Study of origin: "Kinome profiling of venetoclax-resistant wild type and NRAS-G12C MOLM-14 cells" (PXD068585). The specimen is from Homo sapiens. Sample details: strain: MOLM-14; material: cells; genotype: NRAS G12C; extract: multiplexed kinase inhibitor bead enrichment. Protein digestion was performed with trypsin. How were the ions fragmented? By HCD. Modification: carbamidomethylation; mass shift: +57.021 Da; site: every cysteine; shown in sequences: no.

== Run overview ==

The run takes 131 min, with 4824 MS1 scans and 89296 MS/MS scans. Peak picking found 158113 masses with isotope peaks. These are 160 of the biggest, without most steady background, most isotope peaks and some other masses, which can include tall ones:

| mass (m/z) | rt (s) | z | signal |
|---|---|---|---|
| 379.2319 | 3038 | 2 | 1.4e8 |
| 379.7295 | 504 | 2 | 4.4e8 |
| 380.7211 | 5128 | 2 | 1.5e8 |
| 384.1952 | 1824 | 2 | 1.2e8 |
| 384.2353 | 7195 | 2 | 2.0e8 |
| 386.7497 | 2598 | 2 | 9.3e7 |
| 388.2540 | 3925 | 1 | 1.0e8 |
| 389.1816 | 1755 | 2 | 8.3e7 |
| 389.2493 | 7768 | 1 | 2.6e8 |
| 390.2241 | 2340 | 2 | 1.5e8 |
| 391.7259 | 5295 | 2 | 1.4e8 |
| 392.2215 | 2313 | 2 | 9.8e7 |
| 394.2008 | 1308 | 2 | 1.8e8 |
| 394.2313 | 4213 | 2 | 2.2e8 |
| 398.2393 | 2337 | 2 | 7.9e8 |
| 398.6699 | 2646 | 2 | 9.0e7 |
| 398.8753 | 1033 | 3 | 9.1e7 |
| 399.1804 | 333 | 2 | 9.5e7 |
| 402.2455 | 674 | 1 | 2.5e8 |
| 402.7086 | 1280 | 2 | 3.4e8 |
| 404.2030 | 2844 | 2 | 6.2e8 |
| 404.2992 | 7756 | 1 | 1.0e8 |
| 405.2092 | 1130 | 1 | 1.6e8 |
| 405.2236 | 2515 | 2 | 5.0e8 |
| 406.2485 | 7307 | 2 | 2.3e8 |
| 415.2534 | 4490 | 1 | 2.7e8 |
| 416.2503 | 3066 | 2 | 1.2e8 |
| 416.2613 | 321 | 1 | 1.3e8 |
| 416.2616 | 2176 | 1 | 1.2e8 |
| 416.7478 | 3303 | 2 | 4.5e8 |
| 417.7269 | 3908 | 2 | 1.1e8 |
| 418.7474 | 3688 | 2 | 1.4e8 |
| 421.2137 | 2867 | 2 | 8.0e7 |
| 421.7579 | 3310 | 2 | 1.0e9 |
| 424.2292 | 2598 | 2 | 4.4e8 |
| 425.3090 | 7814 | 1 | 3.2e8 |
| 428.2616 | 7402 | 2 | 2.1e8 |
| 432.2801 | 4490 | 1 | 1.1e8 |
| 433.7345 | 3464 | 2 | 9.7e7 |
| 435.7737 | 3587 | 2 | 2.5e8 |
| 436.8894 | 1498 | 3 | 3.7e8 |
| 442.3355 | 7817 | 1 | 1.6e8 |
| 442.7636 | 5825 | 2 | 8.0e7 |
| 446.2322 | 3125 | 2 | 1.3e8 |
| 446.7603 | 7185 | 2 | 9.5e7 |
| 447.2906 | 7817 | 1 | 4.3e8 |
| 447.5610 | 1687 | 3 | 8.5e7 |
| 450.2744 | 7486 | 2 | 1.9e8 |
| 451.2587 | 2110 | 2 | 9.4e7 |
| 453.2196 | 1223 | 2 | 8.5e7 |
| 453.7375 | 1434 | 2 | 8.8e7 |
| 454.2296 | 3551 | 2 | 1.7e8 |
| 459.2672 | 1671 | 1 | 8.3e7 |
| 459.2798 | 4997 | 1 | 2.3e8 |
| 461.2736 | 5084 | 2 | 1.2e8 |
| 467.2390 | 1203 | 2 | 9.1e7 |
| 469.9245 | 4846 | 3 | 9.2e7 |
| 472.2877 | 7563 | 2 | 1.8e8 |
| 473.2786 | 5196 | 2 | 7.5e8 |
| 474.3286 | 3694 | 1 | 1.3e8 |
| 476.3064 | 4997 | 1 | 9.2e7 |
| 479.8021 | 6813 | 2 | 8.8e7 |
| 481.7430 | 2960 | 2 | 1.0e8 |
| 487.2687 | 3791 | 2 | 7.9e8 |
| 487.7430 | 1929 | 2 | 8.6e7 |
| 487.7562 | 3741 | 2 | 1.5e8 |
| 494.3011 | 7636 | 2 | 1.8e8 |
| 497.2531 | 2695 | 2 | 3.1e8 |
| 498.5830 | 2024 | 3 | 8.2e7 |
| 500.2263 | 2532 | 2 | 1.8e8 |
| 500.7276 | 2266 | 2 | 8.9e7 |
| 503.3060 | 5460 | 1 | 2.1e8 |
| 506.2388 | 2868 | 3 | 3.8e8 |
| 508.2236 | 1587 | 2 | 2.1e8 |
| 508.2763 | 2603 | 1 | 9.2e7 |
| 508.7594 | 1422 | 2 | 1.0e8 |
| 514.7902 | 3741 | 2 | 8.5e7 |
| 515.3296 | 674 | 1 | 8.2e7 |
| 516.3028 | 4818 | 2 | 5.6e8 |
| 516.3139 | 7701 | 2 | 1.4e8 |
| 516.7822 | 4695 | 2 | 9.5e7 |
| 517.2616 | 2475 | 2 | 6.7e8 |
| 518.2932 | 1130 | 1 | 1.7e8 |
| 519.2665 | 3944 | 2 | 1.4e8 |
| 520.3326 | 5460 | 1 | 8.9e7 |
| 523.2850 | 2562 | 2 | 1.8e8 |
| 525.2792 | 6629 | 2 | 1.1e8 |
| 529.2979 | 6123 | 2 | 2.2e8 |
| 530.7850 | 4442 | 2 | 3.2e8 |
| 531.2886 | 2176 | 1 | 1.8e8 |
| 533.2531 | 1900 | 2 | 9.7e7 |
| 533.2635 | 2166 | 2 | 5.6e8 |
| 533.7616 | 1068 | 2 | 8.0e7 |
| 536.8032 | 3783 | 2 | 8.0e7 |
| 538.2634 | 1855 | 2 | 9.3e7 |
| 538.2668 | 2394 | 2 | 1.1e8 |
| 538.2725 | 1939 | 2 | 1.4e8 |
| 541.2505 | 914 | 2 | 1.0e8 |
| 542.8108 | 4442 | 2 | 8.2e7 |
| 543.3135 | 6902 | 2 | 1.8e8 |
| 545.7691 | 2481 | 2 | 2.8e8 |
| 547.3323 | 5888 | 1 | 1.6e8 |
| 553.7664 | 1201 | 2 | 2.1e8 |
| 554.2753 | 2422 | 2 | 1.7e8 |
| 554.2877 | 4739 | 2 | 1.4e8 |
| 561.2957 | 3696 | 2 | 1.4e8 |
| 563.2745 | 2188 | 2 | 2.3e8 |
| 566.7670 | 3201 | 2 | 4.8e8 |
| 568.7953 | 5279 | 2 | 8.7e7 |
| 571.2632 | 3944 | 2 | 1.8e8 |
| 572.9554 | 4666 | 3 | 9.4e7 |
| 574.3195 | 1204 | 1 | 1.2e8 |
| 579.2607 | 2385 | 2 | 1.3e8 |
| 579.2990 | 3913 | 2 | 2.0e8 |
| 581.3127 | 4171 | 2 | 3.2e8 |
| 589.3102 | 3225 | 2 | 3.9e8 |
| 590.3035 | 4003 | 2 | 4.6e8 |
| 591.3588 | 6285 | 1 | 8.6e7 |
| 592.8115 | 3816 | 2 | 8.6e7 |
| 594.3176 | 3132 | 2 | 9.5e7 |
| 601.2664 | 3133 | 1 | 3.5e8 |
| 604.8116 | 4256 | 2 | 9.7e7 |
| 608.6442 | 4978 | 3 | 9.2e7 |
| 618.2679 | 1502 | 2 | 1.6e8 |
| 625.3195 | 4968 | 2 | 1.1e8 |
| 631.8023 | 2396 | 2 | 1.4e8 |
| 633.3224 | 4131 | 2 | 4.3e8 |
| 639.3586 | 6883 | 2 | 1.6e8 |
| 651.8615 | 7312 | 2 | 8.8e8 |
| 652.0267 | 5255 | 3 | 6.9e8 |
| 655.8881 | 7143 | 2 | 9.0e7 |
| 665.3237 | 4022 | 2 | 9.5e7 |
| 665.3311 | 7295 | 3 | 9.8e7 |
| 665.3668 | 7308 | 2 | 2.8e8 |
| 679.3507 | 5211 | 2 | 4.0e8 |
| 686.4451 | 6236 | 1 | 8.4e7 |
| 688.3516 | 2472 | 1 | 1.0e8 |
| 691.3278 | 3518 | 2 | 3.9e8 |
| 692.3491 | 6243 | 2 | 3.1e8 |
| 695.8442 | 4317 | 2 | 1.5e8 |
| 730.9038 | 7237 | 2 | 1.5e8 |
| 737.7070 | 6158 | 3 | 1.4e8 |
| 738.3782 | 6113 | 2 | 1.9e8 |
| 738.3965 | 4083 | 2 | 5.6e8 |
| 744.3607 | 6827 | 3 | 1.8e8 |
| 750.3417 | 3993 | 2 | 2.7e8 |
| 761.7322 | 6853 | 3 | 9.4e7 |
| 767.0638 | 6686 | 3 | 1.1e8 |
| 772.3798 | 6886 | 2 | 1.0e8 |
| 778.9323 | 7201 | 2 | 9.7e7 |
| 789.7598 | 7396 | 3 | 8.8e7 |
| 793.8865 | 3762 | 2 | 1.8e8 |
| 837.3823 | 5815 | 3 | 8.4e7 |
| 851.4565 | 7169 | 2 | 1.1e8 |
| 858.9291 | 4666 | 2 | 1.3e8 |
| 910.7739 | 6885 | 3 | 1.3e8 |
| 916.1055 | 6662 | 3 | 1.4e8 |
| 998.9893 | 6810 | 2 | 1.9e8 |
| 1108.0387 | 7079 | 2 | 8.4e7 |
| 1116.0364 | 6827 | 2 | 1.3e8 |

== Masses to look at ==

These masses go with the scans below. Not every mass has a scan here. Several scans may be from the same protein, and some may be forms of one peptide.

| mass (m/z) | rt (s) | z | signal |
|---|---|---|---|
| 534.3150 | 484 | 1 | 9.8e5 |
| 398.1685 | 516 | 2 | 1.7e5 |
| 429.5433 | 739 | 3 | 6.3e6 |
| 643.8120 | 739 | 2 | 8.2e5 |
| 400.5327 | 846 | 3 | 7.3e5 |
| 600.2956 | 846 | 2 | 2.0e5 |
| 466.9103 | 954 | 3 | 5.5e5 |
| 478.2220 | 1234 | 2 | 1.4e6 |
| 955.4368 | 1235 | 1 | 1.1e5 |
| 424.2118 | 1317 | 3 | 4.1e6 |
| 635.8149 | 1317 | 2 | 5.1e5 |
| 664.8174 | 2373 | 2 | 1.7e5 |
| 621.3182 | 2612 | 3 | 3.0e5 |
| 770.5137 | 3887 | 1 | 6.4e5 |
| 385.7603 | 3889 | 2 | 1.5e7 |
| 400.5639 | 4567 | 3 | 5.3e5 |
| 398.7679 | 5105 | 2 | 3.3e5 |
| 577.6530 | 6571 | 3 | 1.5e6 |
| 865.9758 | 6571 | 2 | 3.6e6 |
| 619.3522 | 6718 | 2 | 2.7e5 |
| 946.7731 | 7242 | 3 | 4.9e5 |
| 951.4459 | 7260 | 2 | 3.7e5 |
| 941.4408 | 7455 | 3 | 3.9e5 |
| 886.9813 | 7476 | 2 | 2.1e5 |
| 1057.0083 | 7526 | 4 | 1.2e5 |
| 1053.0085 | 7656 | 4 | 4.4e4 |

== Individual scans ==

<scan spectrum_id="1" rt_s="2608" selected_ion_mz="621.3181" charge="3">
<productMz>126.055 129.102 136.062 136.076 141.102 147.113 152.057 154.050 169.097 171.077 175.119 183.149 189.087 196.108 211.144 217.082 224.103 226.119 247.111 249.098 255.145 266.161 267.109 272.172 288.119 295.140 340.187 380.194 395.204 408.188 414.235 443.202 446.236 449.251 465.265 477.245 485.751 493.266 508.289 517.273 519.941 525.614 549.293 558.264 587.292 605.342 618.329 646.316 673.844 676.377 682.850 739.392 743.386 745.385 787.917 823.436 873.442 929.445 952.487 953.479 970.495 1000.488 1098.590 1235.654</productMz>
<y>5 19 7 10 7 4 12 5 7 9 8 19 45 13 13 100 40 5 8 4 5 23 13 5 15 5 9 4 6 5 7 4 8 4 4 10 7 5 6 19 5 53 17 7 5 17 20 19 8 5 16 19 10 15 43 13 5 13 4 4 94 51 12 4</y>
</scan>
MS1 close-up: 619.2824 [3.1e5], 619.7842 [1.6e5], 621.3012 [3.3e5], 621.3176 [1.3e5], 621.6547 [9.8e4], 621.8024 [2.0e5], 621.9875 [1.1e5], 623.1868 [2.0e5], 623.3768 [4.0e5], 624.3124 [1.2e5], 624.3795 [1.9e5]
Candidate sequences:
- SEAPLEHKPQVEASSPR	firm, 99%
From: Serine/threonine-protein kinase Nek9 (NEK9, Q8TD19)
Peak assignments: {"b2": 217.082, "y9": 970.495, "y14+++": 525.614, "a2": 189.087, "y14++": 787.917, "int. HK": 266.161, "y11++": 618.329, "y6": 646.316, "int. PL-CO": 183.149, "y5": 517.273, "y13++": 739.392, "int. PLEHK": 605.342, "y15+++": 549.293, "y12++": 682.850, "y7": 745.385, "b3": 288.119, "int. EH": 267.109, "y15++": 823.436, "int. PL": 211.144, "y10": 1098.590, "int. PLEH": 477.245, "int. PLE": 340.187, "y4": 446.236, "y12-H2O++": 673.844, "y1": 175.119, "y9++": 485.751, "int. AP": 169.097, "int. AP-CO": 141.102, "int. EHK": 395.204, "int. LEHK": 508.289, "y2-NH3": 255.145, "int. PQ": 226.119, "y2": 272.172, "y8": 873.442, "int. EH-H2O": 249.098, "y11": 1235.654, "y9-H2O": 952.487, "int. LEH": 380.194}

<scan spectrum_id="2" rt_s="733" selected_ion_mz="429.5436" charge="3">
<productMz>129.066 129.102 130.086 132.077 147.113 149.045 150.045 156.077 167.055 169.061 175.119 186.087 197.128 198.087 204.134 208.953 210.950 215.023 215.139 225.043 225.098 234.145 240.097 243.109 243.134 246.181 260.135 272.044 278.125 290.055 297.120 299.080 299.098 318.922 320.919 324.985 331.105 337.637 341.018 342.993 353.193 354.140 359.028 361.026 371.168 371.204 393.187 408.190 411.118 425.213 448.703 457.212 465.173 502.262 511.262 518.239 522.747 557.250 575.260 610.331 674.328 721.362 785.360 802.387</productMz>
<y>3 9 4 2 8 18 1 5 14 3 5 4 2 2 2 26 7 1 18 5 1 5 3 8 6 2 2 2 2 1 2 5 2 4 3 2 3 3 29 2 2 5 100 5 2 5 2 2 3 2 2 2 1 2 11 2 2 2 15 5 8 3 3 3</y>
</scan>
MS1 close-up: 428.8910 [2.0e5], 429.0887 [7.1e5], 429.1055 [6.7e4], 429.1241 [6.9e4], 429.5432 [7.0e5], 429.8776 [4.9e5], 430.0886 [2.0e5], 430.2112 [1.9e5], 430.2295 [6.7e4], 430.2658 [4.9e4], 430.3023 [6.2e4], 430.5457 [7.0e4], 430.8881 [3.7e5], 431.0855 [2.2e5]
Candidate sequences:
- LEGGQQVGM(+15.99)HSK	firm, 99%
From: Serine/threonine-protein kinase Nek9 (NEK9, Q8TD19)
Peak assignments: {"a2": 215.139, "y5": 575.260, "y5-CH4SO": 511.262, "y1-H2O": 129.102, "y6": 674.328, "int. GGQ": 243.109, "y1": 147.113, "b2": 243.134, "y3": 371.204, "y2": 234.145, "y6-CH4SO": 610.331, "y1-NH3": 130.086, "y7-NH3": 785.360, "y7": 802.387, "int. GGQQ": 371.168, "y3-H2O": 353.193, "y7-NH3++": 393.187, "y8-NH3++": 457.212, "y5-H2O": 557.250, "y10++": 522.747, "y4": 518.239}

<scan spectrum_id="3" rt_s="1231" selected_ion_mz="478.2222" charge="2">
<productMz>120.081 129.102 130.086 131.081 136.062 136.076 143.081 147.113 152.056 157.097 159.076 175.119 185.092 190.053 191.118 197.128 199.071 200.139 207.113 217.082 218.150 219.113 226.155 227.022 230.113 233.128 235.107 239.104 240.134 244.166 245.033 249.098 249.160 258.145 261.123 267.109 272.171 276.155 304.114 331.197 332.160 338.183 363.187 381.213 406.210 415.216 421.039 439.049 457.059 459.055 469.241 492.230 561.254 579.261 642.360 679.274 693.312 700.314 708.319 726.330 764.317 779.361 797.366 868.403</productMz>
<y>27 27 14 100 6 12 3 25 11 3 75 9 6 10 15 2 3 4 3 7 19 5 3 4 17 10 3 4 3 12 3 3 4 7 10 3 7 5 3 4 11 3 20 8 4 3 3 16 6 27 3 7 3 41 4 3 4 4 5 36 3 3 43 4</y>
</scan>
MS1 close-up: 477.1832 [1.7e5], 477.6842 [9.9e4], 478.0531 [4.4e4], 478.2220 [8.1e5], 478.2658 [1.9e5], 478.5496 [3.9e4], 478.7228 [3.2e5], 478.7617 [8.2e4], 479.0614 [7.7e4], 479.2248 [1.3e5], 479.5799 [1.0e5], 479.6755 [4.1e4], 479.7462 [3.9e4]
Candidate sequences:
- SAAFSESEK	firm, 99%
From: Serine/threonine-protein kinase Nek9 (NEK9, Q8TD19)
Peak assignments: {"a2": 131.081, "b2": 159.076, "y7": 797.366, "y5": 579.261, "y6": 726.330, "y1-H2O": 129.102, "immonium F": 120.081, "y1": 147.113, "y3": 363.187, "b3": 230.113, "int. AF-CO": 191.118, "y1-NH3": 130.086, "y4": 492.230, "int. SE": 217.082, "y2-H2O": 258.145, "int. AF": 219.113, "y2": 276.155, "y6-H2O": 708.319, "y8": 868.403, "int. SES": 304.114, "y7-H2O": 779.361, "y5-H2O": 561.254, "int. AA": 143.081, "int. FS": 235.107, "int. SE-H2O": 199.071, "int. FS-CO": 207.113}

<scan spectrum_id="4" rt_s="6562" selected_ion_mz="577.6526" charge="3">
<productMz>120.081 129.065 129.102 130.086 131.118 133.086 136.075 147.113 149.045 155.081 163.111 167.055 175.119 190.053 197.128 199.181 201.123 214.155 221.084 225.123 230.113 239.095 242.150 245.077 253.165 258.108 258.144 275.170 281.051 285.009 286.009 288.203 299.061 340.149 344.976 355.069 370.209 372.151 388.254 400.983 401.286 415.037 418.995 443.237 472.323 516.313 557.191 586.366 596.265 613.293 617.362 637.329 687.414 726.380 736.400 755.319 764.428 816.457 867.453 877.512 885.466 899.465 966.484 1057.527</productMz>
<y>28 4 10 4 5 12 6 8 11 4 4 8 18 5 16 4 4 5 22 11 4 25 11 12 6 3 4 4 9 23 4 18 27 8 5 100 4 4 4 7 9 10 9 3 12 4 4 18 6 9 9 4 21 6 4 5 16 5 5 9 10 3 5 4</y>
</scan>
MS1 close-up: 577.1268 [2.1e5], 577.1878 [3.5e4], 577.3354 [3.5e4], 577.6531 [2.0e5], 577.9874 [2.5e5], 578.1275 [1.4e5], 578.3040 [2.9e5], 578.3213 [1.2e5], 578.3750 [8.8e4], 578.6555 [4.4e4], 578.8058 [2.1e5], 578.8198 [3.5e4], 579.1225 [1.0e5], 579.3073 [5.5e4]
Candidate sequences:
- LQQENLQIFTQLQK	firm, 99%
From: Serine/threonine-protein kinase Nek9 (NEK9, Q8TD19)
Peak assignments: {"immonium F": 120.081, "y6": 764.428, "b2": 242.150, "b2-NH3": 225.123, "y1-H2O": 129.102, "b5": 613.293, "y5": 617.362, "y7": 877.512, "y1": 147.113, "b5-NH3": 596.265, "b6": 726.380, "a2": 214.155, "y2": 275.170, "y12-H2O++": 736.400, "int. QEN": 372.151, "y4": 516.313, "b3": 370.209, "y3": 388.254, "y2-NH3": 258.144, "y1-NH3": 130.086}

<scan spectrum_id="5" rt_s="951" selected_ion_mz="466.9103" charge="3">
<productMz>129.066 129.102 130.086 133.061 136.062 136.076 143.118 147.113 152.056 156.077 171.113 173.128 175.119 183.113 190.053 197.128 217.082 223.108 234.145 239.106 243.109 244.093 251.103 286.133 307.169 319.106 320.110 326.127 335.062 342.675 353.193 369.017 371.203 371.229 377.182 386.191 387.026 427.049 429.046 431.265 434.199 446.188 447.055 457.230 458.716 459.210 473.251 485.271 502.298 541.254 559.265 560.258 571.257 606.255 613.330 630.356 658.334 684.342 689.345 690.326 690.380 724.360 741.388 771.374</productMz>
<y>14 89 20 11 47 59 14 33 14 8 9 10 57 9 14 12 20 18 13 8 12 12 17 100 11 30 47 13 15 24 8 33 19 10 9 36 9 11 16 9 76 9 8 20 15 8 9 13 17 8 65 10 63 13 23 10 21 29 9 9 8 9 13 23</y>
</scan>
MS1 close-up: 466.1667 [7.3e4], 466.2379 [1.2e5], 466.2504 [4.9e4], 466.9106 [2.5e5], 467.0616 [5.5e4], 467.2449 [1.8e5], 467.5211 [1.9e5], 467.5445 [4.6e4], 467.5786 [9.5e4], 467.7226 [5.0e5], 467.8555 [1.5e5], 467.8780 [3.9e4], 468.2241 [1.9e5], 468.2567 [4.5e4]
Against scan 2, this peptide measures about 112.10 Da heavier. Recurring here: that scan's y1, y2 and y3.
Candidate sequences:
- KLEGGQQVGMHSK	firm, 99%
From: Serine/threonine-protein kinase Nek9 (NEK9, Q8TD19)
Peak assignments: {"y1-H2O": 129.102, "y5": 559.265, "y1": 147.113, "b6": 613.330, "y6": 658.334, "y1-NH3": 130.086, "y3": 371.203, "y2": 234.145, "b7": 741.388, "b5": 485.271, "b6++": 307.169, "b3": 371.229, "b7-NH3": 724.360, "y5-H2O": 541.254, "y3-H2O": 353.193}

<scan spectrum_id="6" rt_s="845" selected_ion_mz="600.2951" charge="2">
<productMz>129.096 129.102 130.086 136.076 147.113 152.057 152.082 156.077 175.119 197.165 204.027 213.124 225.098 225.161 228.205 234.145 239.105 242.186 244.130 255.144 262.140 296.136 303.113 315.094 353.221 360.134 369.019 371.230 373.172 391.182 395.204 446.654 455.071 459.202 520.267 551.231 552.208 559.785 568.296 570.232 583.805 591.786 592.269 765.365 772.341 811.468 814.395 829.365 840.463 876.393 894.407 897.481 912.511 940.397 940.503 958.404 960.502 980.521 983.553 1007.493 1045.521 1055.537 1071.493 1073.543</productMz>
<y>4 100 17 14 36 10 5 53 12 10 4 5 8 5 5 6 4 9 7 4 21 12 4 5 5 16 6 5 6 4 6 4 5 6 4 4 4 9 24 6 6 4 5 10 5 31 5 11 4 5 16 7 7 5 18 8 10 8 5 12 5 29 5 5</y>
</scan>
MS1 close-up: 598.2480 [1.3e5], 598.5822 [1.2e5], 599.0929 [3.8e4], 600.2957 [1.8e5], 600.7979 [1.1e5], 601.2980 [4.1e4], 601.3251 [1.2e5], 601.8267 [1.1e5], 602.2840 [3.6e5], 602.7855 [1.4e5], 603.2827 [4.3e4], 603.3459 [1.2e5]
Compared with scan 5, this peptide measures about 199.13 Da lighter. Shared peaks include that scan's b3. Shifted by that mass: that scan's y5 to 360.134 (y3 here), y6 to 459.202 (y4 here).
Candidate sequences:
- KLEGGQQVGM(+15.99)H	firm, 99%
From: Serine/threonine-protein kinase Nek9 (NEK9, Q8TD19)
Peak assignments: {"y1": 156.077, "parent-CH4SO++": 568.296, "y9-CH4SO": 894.407, "y3": 360.134, "y3-CH4SO": 296.136, "y10-CH4SO": 1007.493, "y8": 829.365, "y8-CH4SO": 765.365, "b2": 242.186, "y9": 958.404, "b10-CH4SO": 980.521, "b9": 897.481, "y4-CH4SO": 395.204, "y4": 459.202, "y5-NH3": 570.232, "b3-H2O": 353.221, "y7": 772.341, "b3": 371.230, "b2-NH3": 225.161, "y10": 1071.493, "y9-H2O": 940.397, "y2": 303.113, "parent-NH3++": 591.786, "b8": 840.463}

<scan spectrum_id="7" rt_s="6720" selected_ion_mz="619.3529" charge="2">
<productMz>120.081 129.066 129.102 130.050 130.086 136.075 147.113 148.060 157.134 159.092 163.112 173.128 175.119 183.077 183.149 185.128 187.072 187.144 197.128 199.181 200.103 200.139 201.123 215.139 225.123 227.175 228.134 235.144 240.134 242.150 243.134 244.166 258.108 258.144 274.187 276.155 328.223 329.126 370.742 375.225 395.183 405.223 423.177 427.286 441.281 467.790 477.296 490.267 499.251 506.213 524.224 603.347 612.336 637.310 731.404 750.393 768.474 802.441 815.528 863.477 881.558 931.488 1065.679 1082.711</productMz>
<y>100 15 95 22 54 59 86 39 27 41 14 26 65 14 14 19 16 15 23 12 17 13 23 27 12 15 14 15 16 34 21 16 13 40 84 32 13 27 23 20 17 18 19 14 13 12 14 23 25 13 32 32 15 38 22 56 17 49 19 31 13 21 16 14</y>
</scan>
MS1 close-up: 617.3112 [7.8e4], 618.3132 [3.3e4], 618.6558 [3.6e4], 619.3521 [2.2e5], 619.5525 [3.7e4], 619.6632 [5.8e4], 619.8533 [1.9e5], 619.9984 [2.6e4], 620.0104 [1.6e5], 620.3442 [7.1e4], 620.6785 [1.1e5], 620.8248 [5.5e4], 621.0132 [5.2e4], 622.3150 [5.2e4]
Candidate sequences:
- (+42.01)-GWHTILIVEK	fair, 80%
From: Serine/threonine-protein kinase Nek9 (NEK9, Q8TD19), if the peptide is right
Peak assignments: {"y1-H2O": 129.102, "y1": 147.113, "b6": 750.393, "y1-NH3": 130.086, "immonium W": 159.092, "y2-H2O": 258.144, "b5": 637.310, "y2": 276.155, "b4": 524.224, "b7": 863.477, "y3": 375.225, "b3": 423.177, "y7": 815.528, "a3": 395.183, "int. TIL": 328.223, "b4-H2O": 506.213, "y8-H2O++": 467.790}

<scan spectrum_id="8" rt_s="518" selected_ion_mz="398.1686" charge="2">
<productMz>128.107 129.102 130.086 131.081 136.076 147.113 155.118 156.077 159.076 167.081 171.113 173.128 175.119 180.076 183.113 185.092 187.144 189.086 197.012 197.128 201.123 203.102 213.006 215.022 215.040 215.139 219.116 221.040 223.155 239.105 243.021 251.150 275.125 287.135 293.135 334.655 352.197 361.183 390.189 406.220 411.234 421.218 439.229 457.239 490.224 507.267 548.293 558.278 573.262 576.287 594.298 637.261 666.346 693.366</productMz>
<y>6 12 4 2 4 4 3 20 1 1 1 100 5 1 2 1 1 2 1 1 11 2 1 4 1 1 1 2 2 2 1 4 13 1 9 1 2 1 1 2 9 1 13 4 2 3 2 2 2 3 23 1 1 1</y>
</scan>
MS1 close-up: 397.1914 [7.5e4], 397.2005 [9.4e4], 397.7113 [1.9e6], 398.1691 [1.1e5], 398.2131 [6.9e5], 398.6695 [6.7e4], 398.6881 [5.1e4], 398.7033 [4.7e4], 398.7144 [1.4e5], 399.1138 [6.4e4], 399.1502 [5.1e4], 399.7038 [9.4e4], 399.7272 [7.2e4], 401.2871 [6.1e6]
Candidate sequences:
- GTM(+15.99)EADR	good, 90%
From: Serine/threonine-protein kinase Nek9 (NEK9, Q8TD19)
Peak assignments: {"y1": 175.119, "y4": 490.224, "a2": 131.081, "y5-CH4SO": 573.262, "b2": 159.076, "y3": 361.183, "y5": 637.261}

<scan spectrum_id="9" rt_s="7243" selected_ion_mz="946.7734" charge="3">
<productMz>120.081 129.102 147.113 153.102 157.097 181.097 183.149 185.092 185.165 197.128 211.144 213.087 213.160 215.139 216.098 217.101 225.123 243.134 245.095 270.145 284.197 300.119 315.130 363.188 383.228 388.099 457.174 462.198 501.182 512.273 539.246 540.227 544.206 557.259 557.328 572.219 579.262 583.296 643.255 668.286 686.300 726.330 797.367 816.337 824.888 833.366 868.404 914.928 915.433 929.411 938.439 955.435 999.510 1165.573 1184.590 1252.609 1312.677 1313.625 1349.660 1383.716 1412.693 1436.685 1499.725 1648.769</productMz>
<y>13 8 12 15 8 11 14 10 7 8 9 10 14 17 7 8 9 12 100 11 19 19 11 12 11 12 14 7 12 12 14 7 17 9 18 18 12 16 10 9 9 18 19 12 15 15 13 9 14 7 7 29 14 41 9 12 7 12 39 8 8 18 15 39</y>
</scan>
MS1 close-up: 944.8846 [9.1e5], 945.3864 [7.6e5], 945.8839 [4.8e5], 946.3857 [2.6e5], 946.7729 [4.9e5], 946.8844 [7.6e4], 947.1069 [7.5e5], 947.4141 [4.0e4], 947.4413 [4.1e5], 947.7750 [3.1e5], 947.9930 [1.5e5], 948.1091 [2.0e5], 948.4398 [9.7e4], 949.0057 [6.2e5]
Compared with scan 3, the neutral mass is about 1882.87 Da heavier. The peaks in common include that scan's y1, y3, y5, y6, y7 and y8.
Candidate sequences:
- ELENAEFIPM(+15.99)PDSPSPLSAAFSESEK	firm, 99%
From: Serine/threonine-protein kinase Nek9 (NEK9, Q8TD19)
Peak assignments: {"int. PM(+15.99)": 245.095, "y11": 1165.573, "y13": 1349.660, "y16": 1648.769, "y9": 955.435, "int. PDS": 300.119, "y7": 797.367, "y14": 1436.685, "y6": 726.330, "a2": 215.139, "int. PM(+15.99)PDS": 544.206, "y11++": 583.296, "b7": 833.366, "y16++": 824.888, "int. PM(+15.99)PD": 457.174, "b5-H2O": 539.246, "int. IP-CO": 183.149, "immonium F": 120.081, "y8": 868.404, "y5": 579.262, "b2": 243.134, "y1": 147.113, "y3": 363.188, "b7-NH3": 816.337, "y12": 1252.609, "int. ENA": 315.130, "int. PD": 213.087, "int. SP": 185.092, "b6": 686.300, "b5": 557.259, "b6-H2O": 668.286, "int. IP": 211.144, "b2-H2O": 225.123, "int. PM(+15.99)-CO": 217.101, "y1-H2O": 129.102, "int. SP-CO": 157.097, "int. NAEF": 462.198, "b5-NH3": 540.227}

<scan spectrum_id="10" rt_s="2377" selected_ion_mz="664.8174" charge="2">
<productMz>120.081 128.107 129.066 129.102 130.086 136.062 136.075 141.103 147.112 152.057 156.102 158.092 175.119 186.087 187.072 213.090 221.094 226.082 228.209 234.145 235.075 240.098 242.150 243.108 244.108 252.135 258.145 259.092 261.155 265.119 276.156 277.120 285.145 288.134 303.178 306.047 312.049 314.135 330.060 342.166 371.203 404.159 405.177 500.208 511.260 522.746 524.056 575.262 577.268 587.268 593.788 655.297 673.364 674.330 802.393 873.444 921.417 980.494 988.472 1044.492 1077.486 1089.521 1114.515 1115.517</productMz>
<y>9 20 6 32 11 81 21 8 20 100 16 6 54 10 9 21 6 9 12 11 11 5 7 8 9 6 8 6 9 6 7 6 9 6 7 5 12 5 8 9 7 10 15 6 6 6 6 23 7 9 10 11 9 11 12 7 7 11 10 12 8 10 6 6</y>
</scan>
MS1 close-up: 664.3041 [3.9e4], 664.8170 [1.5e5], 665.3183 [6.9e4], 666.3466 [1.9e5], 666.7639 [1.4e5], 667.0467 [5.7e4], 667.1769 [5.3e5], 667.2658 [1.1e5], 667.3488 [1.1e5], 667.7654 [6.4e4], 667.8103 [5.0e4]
Against scan 2, this peptide measures about 42.01 Da heavier. Recurring here: that scan's y1, y2, y3, y5, y6, y7 and y10++. Shifted by that mass: scan 2's b2 to 285.145.
Candidate sequences:
- (+42.01)-LEGGQQVGM(+15.99)HSK	good, 90%
From: Serine/threonine-protein kinase Nek9 (NEK9, Q8TD19)
Peak assignments: {"y1-H2O": 129.102, "y5": 575.262, "y1": 147.112, "a1": 128.107, "b1": 156.102, "y10": 1044.492, "y7": 802.393, "y6": 674.330, "b6": 655.297, "y2": 234.145, "y1-NH3": 130.086, "y10-CH4SO": 980.494, "y11++": 587.268, "b2": 285.145, "b3": 342.166, "b10-H2O": 1077.486, "int. GGQ": 243.108, "y3": 371.203, "y10++": 522.746, "y5-CH4SO": 511.260}

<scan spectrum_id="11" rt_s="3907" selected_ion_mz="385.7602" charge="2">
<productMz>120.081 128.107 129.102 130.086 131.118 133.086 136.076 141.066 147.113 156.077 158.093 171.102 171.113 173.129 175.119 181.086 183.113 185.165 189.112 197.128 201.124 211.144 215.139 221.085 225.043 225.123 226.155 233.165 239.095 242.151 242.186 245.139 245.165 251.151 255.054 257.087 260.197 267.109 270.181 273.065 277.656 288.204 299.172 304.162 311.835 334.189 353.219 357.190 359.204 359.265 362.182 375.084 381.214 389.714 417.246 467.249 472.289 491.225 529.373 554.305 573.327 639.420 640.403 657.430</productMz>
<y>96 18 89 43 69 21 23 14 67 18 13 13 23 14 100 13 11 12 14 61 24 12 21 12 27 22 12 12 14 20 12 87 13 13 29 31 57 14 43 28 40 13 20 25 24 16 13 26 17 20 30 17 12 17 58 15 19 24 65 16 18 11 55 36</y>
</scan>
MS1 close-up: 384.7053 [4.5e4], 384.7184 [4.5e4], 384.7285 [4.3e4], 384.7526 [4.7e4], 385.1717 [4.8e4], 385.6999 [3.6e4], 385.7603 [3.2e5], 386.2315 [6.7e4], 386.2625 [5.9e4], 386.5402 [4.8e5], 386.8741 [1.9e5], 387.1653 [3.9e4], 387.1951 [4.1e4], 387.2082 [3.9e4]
Candidate sequences:
- LQGLVLK	firm, 99%
From: Serine/threonine-protein kinase Nek9 (NEK9, Q8TD19)
Peak assignments: {"y1-H2O": 129.102, "y1": 147.113, "y5": 529.373, "y2": 260.197, "y6-NH3": 640.403, "y1-NH3": 130.086, "int. GLV": 270.181, "y6": 657.430, "b2-NH3": 225.123, "b2": 242.151, "b3": 299.172, "y3": 359.265, "y2-H2O": 242.186}

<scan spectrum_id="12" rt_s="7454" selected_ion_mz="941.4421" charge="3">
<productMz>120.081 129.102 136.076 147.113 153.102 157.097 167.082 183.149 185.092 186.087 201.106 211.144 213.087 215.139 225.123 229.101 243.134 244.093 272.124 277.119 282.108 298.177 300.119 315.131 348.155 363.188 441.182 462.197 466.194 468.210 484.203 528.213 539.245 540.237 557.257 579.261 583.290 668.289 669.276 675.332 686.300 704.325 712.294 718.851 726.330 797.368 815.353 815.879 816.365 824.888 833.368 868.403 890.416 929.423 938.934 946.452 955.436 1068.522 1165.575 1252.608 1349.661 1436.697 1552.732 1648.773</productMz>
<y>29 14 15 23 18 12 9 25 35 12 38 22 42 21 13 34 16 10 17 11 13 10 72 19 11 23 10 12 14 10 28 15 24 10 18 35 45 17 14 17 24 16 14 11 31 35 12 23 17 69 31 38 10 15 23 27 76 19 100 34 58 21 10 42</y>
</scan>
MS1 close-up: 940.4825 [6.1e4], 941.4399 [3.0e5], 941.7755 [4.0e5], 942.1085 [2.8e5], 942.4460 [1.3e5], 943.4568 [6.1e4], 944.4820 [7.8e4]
Compared with scan 9, the neutral mass is about 15.99 Da lighter. The peaks in common include scan 9's y9, y11, y11++, y12, y13, y14, y16 and y16++.
Candidate sequences:
- ELENAEFIPMPDSPSPLSAAFSESEK	firm, 99%
From: Serine/threonine-protein kinase Nek9 (NEK9, Q8TD19)
Peak assignments: {"y11": 1165.575, "y9": 955.436, "int. PDS": 300.119, "y16++": 824.888, "y13": 1349.661, "y11++": 583.290, "int. PD": 213.087, "y16": 1648.773, "y8": 868.403, "int. PM-CO": 201.106, "y7": 797.368, "y5": 579.261, "int. SP": 185.092, "y12": 1252.608, "int. PM": 229.101, "y6": 726.330, "b7": 833.368, "immonium F": 120.081, "int. PDSPS": 484.203, "b8": 946.452, "int. IP-CO": 183.149, "b6": 686.300, "b5-H2O": 539.245, "y3": 363.188, "y16-H2O++": 815.879, "y1": 147.113, "y18++": 938.934, "int. IP": 211.144, "a2": 215.139, "y14": 1436.697, "int. ENA": 315.131, "y10": 1068.522, "b5": 557.257, "b6-H2O": 668.289, "y13++": 675.332, "int. SPS": 272.124, "b2": 243.134, "int. PMPDS": 528.213, "b8-NH3": 929.423, "b6-NH3": 669.276, "y1-H2O": 129.102, "int. PDS-H2O": 282.108, "b2-H2O": 225.123, "int. SP-CO": 157.097, "int. NA": 186.087, "b7-H2O": 815.353, "int. NAEF": 462.197, "int. AEF": 348.155, "y14++": 718.851, "int. EF": 277.119, "int. EN": 244.093, "y17++": 890.416, "int. SPL": 298.177, "b4-H2O": 468.210, "int. PMPD": 441.182, "int. SP-H2O": 167.082}

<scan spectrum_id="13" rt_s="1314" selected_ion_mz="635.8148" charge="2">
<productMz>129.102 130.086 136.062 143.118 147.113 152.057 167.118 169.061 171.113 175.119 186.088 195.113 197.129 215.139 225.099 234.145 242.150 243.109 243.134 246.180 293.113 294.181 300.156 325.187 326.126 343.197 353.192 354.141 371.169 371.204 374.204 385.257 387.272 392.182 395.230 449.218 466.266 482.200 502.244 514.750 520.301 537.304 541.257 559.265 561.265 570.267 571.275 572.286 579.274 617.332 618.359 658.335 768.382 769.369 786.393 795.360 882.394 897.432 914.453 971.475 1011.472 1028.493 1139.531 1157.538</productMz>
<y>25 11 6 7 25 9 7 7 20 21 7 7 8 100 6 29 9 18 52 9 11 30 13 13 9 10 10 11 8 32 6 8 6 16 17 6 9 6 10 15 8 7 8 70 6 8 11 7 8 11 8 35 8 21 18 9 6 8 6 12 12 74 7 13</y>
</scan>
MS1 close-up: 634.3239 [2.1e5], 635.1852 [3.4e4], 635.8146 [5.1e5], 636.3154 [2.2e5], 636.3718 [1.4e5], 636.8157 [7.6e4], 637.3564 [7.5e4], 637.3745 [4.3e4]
Relative to scan 2, the neutral mass is about 15.99 Da lighter. Recurring here: scan 2's b2, y1, y2 and y3. Moved by the same mass, divided by the ion's charge: that scan's y4 to 502.244, y5 to 559.265, y6 to 658.335, y7 to 786.393, y10++ to 514.750.
Candidate sequences:
- LEGGQQVGMHSK	firm, 99%
From: Serine/threonine-protein kinase Nek9 (NEK9, Q8TD19)
Peak assignments: {"a2": 215.139, "y10": 1028.493, "y5": 559.265, "b2": 243.134, "y6": 658.335, "y3": 371.204, "y2": 234.145, "y1": 147.113, "y1-H2O": 129.102, "y7": 786.393, "int. GGQ": 243.109, "y10++": 514.750, "y11": 1157.538, "b3": 300.156, "y9": 971.475, "y10-NH3": 1011.472, "y1-NH3": 130.086, "y4": 502.244, "y3-H2O": 353.192, "int. GMH": 326.126, "y11++": 579.274, "int. GGQQ": 371.169, "y11-H2O++": 570.267, "y5-H2O": 541.257, "y7-H2O": 768.382, "y8-NH3": 897.432, "int. GQ": 186.088, "y11-H2O": 1139.531, "y8": 914.453, "int. HS": 225.099, "y8-NH3++": 449.218}

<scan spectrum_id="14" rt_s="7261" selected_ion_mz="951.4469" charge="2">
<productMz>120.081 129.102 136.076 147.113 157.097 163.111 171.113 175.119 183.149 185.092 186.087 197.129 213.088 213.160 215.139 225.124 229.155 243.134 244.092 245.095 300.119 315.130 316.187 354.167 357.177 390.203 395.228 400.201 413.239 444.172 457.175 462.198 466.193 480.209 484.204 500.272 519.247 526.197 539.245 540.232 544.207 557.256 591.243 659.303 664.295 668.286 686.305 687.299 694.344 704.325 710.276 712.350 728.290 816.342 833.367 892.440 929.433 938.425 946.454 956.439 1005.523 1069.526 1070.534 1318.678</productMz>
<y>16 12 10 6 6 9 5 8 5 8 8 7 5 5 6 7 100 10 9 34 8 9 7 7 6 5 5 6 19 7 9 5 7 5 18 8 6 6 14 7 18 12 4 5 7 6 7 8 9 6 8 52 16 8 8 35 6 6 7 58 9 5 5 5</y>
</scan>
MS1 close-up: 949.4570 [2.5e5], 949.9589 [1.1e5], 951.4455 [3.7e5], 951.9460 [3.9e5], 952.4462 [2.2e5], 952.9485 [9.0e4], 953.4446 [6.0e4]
Compared with scan 9, this peptide measures about 936.42 Da lighter. Recurring here: that scan's b2, b5, b6 and b7. Moved by the same mass: scan 9's y11 to 229.155 (y2 here), y12 to 316.187 (y3 here), y13 to 413.239 (y4 here), y14 to 500.272 (y5 here), y16 to 712.350 (y7 here).
Candidate sequences:
- ELENAEFIPM(+15.99)PDSPSPL	firm, 98%
From: Serine/threonine-protein kinase Nek9 (NEK9, Q8TD19)
Peak assignments: {"y2": 229.155, "y9": 956.439, "y7": 712.350, "y9-CH4SO": 892.440, "int. PM(+15.99)": 245.095, "y4": 413.239, "int. PM(+15.99)PDS": 544.207, "int. PDSPS": 484.204, "immonium F": 120.081, "b5-H2O": 539.245, "b5": 557.256, "b2": 243.134, "int. PM(+15.99)PD": 457.175, "int. ENA": 315.130, "y7-H2O": 694.344, "int. EN": 244.092, "y10-CH4SO": 1005.523, "b7-NH3": 816.342, "int. NA": 186.087, "y5": 500.272, "int. PDS": 300.119, "int. SP": 185.092, "b7": 833.367, "b3-H2O": 354.167, "b6": 686.305, "b2-H2O": 225.124, "b8": 946.454, "int. ENAE": 444.172, "b5-NH3": 540.232, "y3": 316.187, "a2": 215.139, "y9-H2O": 938.425, "int. SP-CO": 157.097, "int. LEN": 357.177, "b8-NH3": 929.433, "b6-H2O": 668.286, "int. NAEF": 462.198, "int. PD": 213.088, "int. EFI": 390.203, "y4-H2O": 395.228, "y10 isotope": 1070.534, "y10": 1069.526}

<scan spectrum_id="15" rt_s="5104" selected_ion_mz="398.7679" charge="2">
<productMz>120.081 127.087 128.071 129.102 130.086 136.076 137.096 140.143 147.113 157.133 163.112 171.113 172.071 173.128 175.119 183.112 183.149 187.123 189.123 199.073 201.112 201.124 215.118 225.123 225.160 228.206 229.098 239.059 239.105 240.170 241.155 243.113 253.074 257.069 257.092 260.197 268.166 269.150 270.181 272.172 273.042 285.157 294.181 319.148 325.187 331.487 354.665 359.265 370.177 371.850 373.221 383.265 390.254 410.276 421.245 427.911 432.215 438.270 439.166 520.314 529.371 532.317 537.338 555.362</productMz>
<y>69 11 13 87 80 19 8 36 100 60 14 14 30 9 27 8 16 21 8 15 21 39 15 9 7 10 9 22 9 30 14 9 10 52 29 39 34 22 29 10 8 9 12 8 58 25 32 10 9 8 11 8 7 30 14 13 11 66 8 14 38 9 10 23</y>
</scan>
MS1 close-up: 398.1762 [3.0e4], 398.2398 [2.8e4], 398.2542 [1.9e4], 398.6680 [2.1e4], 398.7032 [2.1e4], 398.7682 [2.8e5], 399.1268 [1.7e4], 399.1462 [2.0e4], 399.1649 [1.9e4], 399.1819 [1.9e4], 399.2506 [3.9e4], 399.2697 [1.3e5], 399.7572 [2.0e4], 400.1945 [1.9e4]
Relative to scan 11, the neutral mass is about 26.02 Da heavier. The peaks in common include scan 11's y1, y2, y3 and y5. Moved by the same mass: scan 11's b2 to 268.166, b3 to 325.187.
Candidate sequences:
- (+26.02)-LQGLVLK	good, 90%
From: Serine/threonine-protein kinase Nek9 (NEK9, Q8TD19)
Peak assignments: {"y1": 147.113, "y1-H2O": 129.102, "y1-NH3": 130.086, "b4": 438.270, "b3": 325.187, "y2": 260.197, "y5": 529.371, "b2": 268.166, "a2": 240.170, "a4": 410.276, "int. GLV": 270.181, "b4-NH3": 421.245, "b5-NH3": 520.314, "b5": 537.338, "y3": 359.265, "int. GLVL": 383.265, "parent-NH3++": 390.254}

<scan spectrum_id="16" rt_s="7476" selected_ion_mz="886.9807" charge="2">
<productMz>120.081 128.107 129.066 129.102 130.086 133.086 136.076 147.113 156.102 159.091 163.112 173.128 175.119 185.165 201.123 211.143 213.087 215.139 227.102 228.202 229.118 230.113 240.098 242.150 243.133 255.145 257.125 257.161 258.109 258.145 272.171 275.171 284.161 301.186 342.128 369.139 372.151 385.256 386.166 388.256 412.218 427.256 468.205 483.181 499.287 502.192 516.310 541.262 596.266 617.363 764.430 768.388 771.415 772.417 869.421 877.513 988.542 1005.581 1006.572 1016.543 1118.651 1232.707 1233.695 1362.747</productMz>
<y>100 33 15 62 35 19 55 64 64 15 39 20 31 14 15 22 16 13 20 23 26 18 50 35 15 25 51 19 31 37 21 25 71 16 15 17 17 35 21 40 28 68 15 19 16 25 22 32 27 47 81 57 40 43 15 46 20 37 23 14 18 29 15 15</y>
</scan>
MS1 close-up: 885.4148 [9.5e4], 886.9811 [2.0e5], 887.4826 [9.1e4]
Relative to scan 4, this peptide measures about 42.01 Da heavier. The peaks in common include that scan's y1, y2, y3, y4, y5, y6 and y7. Moved by the same mass: scan 4's b2 to 284.161, b3 to 412.218, b6 to 768.388.
Candidate sequences:
- (+42.01)-LQQENLQIFTQLQK	good, 90%
From: Serine/threonine-protein kinase Nek9 (NEK9, Q8TD19)
Peak assignments: {"immonium F": 120.081, "y6": 764.430, "b2": 284.161, "b1": 156.102, "y1": 147.113, "y1-H2O": 129.102, "b6": 768.388, "int. QQ": 257.125, "int. QE-H2O": 240.098, "y5": 617.363, "y7": 877.513, "y3": 388.256, "y2-NH3": 258.145, "y8": 1005.581, "y1-NH3": 130.086, "int. LQ": 242.150, "a1": 128.107, "b4": 541.262, "int. QE": 258.109, "y10": 1232.707, "b3": 412.218, "y2": 275.171, "y4": 516.310, "int. QQE": 386.166, "y8-NH3": 988.542, "y2-H2O": 257.161, "y9": 1118.651, "int. TQ": 230.113, "int. QEN": 372.151, "y4-NH3": 499.287}

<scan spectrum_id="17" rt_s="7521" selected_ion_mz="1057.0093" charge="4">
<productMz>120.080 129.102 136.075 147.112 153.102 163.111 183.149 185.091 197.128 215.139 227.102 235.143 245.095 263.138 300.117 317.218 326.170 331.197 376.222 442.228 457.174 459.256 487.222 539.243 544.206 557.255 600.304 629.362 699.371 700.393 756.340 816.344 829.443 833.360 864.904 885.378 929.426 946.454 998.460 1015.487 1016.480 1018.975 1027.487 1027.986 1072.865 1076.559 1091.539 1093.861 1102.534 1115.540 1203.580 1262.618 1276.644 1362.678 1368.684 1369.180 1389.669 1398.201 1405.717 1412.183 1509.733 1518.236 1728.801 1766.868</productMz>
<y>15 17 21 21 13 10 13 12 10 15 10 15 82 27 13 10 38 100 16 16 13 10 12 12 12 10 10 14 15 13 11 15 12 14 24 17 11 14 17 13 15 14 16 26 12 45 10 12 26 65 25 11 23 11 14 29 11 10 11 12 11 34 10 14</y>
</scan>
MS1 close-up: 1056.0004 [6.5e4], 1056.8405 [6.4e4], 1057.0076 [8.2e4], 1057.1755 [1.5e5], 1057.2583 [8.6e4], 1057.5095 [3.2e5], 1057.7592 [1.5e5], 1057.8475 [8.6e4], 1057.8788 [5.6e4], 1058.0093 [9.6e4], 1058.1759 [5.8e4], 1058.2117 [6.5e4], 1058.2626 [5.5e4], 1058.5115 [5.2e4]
Compared with scan 9, the neutral mass is about 1386.71 Da heavier. Recurring here: that scan's b5, b7 and y1. Shifted by that mass, divided by the ion's charge: that scan's y11++ to 1276.644 (y23++ here), y16++ to 1518.236 (y28++ here).
Candidate sequences:
- ELENAEFIPM(+15.99)PDSPSPLSAAFSESEKDTLPYEELQGLK	good, 90%
From: Serine/threonine-protein kinase Nek9 (NEK9, Q8TD19)
Peak assignments: {"y9": 1076.559, "y28++": 1518.236, "y25++ isotope": 1369.180, "y23++": 1276.644, "y1": 147.112, "immonium Y": 136.075, "y1-H2O": 129.102, "immonium F": 120.080, "a2": 215.139, "b7-NH3": 816.344, "b7": 833.360, "y25++": 1368.684, "b8": 946.454, "int. PM(+15.99)PD": 457.174, "int. PDS": 300.117, "b5-H2O": 539.243, "int. PM(+15.99)PDS": 544.206, "y26++": 1412.183, "y30+++": 1093.861, "b8-NH3": 929.426, "y12": 1405.717, "y28-NH3++": 1509.733, "b5": 557.255, "y3": 317.218}

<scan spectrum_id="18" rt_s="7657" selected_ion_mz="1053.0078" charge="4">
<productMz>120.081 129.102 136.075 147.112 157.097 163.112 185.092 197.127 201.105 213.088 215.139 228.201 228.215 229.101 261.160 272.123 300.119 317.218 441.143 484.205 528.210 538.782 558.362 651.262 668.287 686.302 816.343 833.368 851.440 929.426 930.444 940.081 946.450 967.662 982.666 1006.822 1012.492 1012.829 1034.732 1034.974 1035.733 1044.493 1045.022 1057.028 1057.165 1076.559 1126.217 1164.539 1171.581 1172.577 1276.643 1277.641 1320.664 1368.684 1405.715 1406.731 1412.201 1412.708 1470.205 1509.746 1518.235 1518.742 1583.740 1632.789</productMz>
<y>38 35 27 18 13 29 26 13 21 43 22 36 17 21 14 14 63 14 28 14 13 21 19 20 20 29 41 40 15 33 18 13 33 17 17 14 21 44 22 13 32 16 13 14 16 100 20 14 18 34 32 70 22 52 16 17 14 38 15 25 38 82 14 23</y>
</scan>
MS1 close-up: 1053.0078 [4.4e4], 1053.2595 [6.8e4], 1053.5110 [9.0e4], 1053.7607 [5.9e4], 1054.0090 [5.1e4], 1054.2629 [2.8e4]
Compared with scan 17, the neutral mass is about 16.01 Da lighter. The peaks in common include scan 17's y1, y3, y9, y12, y23++, y25++, y26++ and y28++.
Candidate sequences:
- ELENAEFIPMPDSPSPLSAAFSESEKDTLPYEELQGLK	good, 90%
From: Serine/threonine-protein kinase Nek9 (NEK9, Q8TD19)
Peak assignments: {"y9": 1076.559, "y28++ isotope": 1518.742, "int. PDS": 300.119, "y25++": 1368.684, "y28+++ isotope": 1012.829, "int. PD": 213.088, "b7-NH3": 816.343, "b7": 833.368, "immonium F": 120.081, "y28++": 1518.235, "y26++ isotope": 1412.708, "y1-H2O": 129.102, "b8-NH3": 929.426, "b8": 946.450, "y23++": 1276.643, "b6": 686.302, "immonium Y": 136.075, "int. SP": 185.092, "y28-NH3++": 1509.746, "a2": 215.139, "int. PM": 229.101, "y9++": 538.782, "int. PM-CO": 201.105, "y28+++": 1012.492, "y31+++": 1126.217, "b6-H2O": 668.287, "y5": 558.362, "y21++": 1171.581, "y1": 147.112, "y12": 1405.715, "y23+++": 851.440, "y18++": 1057.028, "int. PDSPS": 484.205, "int. SPS": 272.123, "int. FI": 261.160, "y3": 317.218, "y26++": 1412.201, "y29++": 1583.740, "int. SP-CO": 157.097, "int. PMPDS": 528.210}

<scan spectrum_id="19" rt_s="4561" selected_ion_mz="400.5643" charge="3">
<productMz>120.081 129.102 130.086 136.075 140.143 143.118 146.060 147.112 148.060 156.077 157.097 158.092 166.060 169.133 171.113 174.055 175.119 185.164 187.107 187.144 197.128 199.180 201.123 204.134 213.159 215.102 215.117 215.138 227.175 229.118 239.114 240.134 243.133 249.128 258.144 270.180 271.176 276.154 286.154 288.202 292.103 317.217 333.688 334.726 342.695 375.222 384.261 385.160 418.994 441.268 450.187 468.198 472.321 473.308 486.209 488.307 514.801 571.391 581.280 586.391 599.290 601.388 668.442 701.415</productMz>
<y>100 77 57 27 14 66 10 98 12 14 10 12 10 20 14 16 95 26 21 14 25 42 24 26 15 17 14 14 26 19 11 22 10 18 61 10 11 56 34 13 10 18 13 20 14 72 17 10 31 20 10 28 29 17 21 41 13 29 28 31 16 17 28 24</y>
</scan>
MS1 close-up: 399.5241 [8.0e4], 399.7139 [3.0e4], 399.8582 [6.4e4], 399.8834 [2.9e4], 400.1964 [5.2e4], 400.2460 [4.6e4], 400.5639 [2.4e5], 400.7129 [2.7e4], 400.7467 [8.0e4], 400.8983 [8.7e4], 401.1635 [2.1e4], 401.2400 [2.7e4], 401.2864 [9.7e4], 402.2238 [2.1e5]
Candidate sequences:
- GW(+3.99)HTILIVEK	good, 85%
From: Serine/threonine-protein kinase Nek9 (NEK9, Q8TD19)
Peak assignments: {"y1": 147.112, "y1-H2O": 129.102, "y3": 375.222, "y2-H2O": 258.144, "y1-NH3": 130.086, "y2": 276.154, "y4": 488.307, "b4-H2O": 468.198, "b5-H2O": 581.280, "b4": 486.209, "y5": 601.388, "b5": 599.290, "b3": 385.160}

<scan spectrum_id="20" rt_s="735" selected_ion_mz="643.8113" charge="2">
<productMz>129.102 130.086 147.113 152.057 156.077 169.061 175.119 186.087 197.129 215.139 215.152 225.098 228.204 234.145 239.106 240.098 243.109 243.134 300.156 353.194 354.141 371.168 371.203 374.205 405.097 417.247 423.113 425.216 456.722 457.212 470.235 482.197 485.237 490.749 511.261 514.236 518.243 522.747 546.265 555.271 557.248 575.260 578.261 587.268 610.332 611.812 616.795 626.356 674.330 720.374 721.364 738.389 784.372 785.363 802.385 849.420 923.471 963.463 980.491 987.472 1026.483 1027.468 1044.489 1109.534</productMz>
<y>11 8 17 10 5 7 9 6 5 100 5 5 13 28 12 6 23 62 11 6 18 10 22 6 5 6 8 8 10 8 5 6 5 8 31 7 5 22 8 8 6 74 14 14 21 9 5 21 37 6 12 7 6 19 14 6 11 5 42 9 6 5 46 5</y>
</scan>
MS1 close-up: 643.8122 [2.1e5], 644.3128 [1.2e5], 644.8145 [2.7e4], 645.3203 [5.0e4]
The same neutral mass as scan 2, at another charge and at about the same time. Recurring here: scan 2's y1, y2, y3, y4, y5, y6, y7 and y10++.
Candidate sequences:
- LEGGQQVGM(+15.99)HSK	firm, 99%
From: Serine/threonine-protein kinase Nek9 (NEK9, Q8TD19)
Peak assignments: {"a2": 215.139, "y5": 575.260, "b2": 243.134, "y10": 1044.489, "y10-CH4SO": 980.491, "y6": 674.330, "y5-CH4SO": 511.261, "y2": 234.145, "int. GGQ": 243.109, "y3": 371.203, "y10++": 522.747, "y6-CH4SO": 610.332, "y7-NH3": 785.363, "y1": 147.113, "y7": 802.385, "y11++": 587.268, "y11-H2O++": 578.261, "b3": 300.156, "y9-CH4SO": 923.471, "y1-H2O": 129.102, "int. GGQQ": 371.168, "y8-H2O++": 456.722, "y9": 987.472, "parent-CH4SO++": 611.812, "y1-NH3": 130.086, "y11-CH4SO++": 555.271, "y10-CH4SO++": 490.749, "y8-NH3++": 457.212, "y7-CH4SO": 738.389, "y10-NH3++": 514.236, "y10-H2O": 1026.483, "y3-H2O": 353.194, "int. GQ": 186.087, "y5-H2O": 557.248, "y7-H2O": 784.372, "y11-CH4SO": 1109.534, "int. HS": 225.098, "b5": 485.237, "y4": 518.243, "y10-NH3": 1027.468}

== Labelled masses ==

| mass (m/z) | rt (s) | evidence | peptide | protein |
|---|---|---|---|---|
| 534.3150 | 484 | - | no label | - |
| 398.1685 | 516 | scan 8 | GTM(+15.99)EADR | NEK9 |
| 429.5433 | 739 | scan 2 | LEGGQQVGM(+15.99)HSK | NEK9 |
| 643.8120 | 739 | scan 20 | LEGGQQVGM(+15.99)HSK | NEK9 |
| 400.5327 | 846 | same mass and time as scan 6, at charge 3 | KLEGGQQVGM(+15.99)H | NEK9 |
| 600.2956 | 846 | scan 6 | KLEGGQQVGM(+15.99)H | NEK9 |
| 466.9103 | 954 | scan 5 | KLEGGQQVGMHSK | NEK9 |
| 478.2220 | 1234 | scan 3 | SAAFSESEK | NEK9 |
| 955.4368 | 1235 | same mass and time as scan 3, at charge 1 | SAAFSESEK | NEK9 |
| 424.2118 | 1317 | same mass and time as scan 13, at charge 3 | LEGGQQVGMHSK | NEK9 |
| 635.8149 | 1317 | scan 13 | LEGGQQVGMHSK | NEK9 |
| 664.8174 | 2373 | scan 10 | (+42.01)-LEGGQQVGM(+15.99)HSK | NEK9 |
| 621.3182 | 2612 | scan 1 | SEAPLEHKPQVEASSPR | NEK9 |
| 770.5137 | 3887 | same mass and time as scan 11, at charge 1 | LQGLVLK | NEK9 |
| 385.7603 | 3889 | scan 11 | LQGLVLK | NEK9 |
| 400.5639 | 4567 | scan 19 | GW(+3.99)HTILIVEK | NEK9 |
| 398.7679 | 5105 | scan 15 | (+26.02)-LQGLVLK | NEK9 |
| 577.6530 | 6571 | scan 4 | LQQENLQIFTQLQK | NEK9 |
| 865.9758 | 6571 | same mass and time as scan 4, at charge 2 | LQQENLQIFTQLQK | NEK9 |
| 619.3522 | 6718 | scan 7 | (+42.01)-GWHTILIVEK (uncertain) | NEK9, if the peptide is right |
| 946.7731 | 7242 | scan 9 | ELENAEFIPM(+15.99)PDSPSPLSAAFSESEK | NEK9 |
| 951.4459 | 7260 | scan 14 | ELENAEFIPM(+15.99)PDSPSPL | NEK9 |
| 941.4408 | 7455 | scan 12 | ELENAEFIPMPDSPSPLSAAFSESEK | NEK9 |
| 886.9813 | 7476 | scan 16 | (+42.01)-LQQENLQIFTQLQK | NEK9 |
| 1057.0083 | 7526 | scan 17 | ELENAEFIPM(+15.99)PDSPSPLSAAFSESEKDTLPYEELQGLK | NEK9 |
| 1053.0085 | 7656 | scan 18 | ELENAEFIPMPDSPSPLSAAFSESEKDTLPYEELQGLK | NEK9 |

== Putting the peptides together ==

- Scans 1, 2, 3, 4, 5, 6, 8, 9, 10, 11, 12, 13, 14, 15, 16, 17, 18, 19 and 20: 12 peptides of Serine/threonine-protein kinase Nek9 (NEK9, Q8TD19). These scans cover residues 717-726, 780-786, 815-852, 855-871, 902-908, 916-929 and 933-945 of its 979 residues. Scan 7 may belong here too.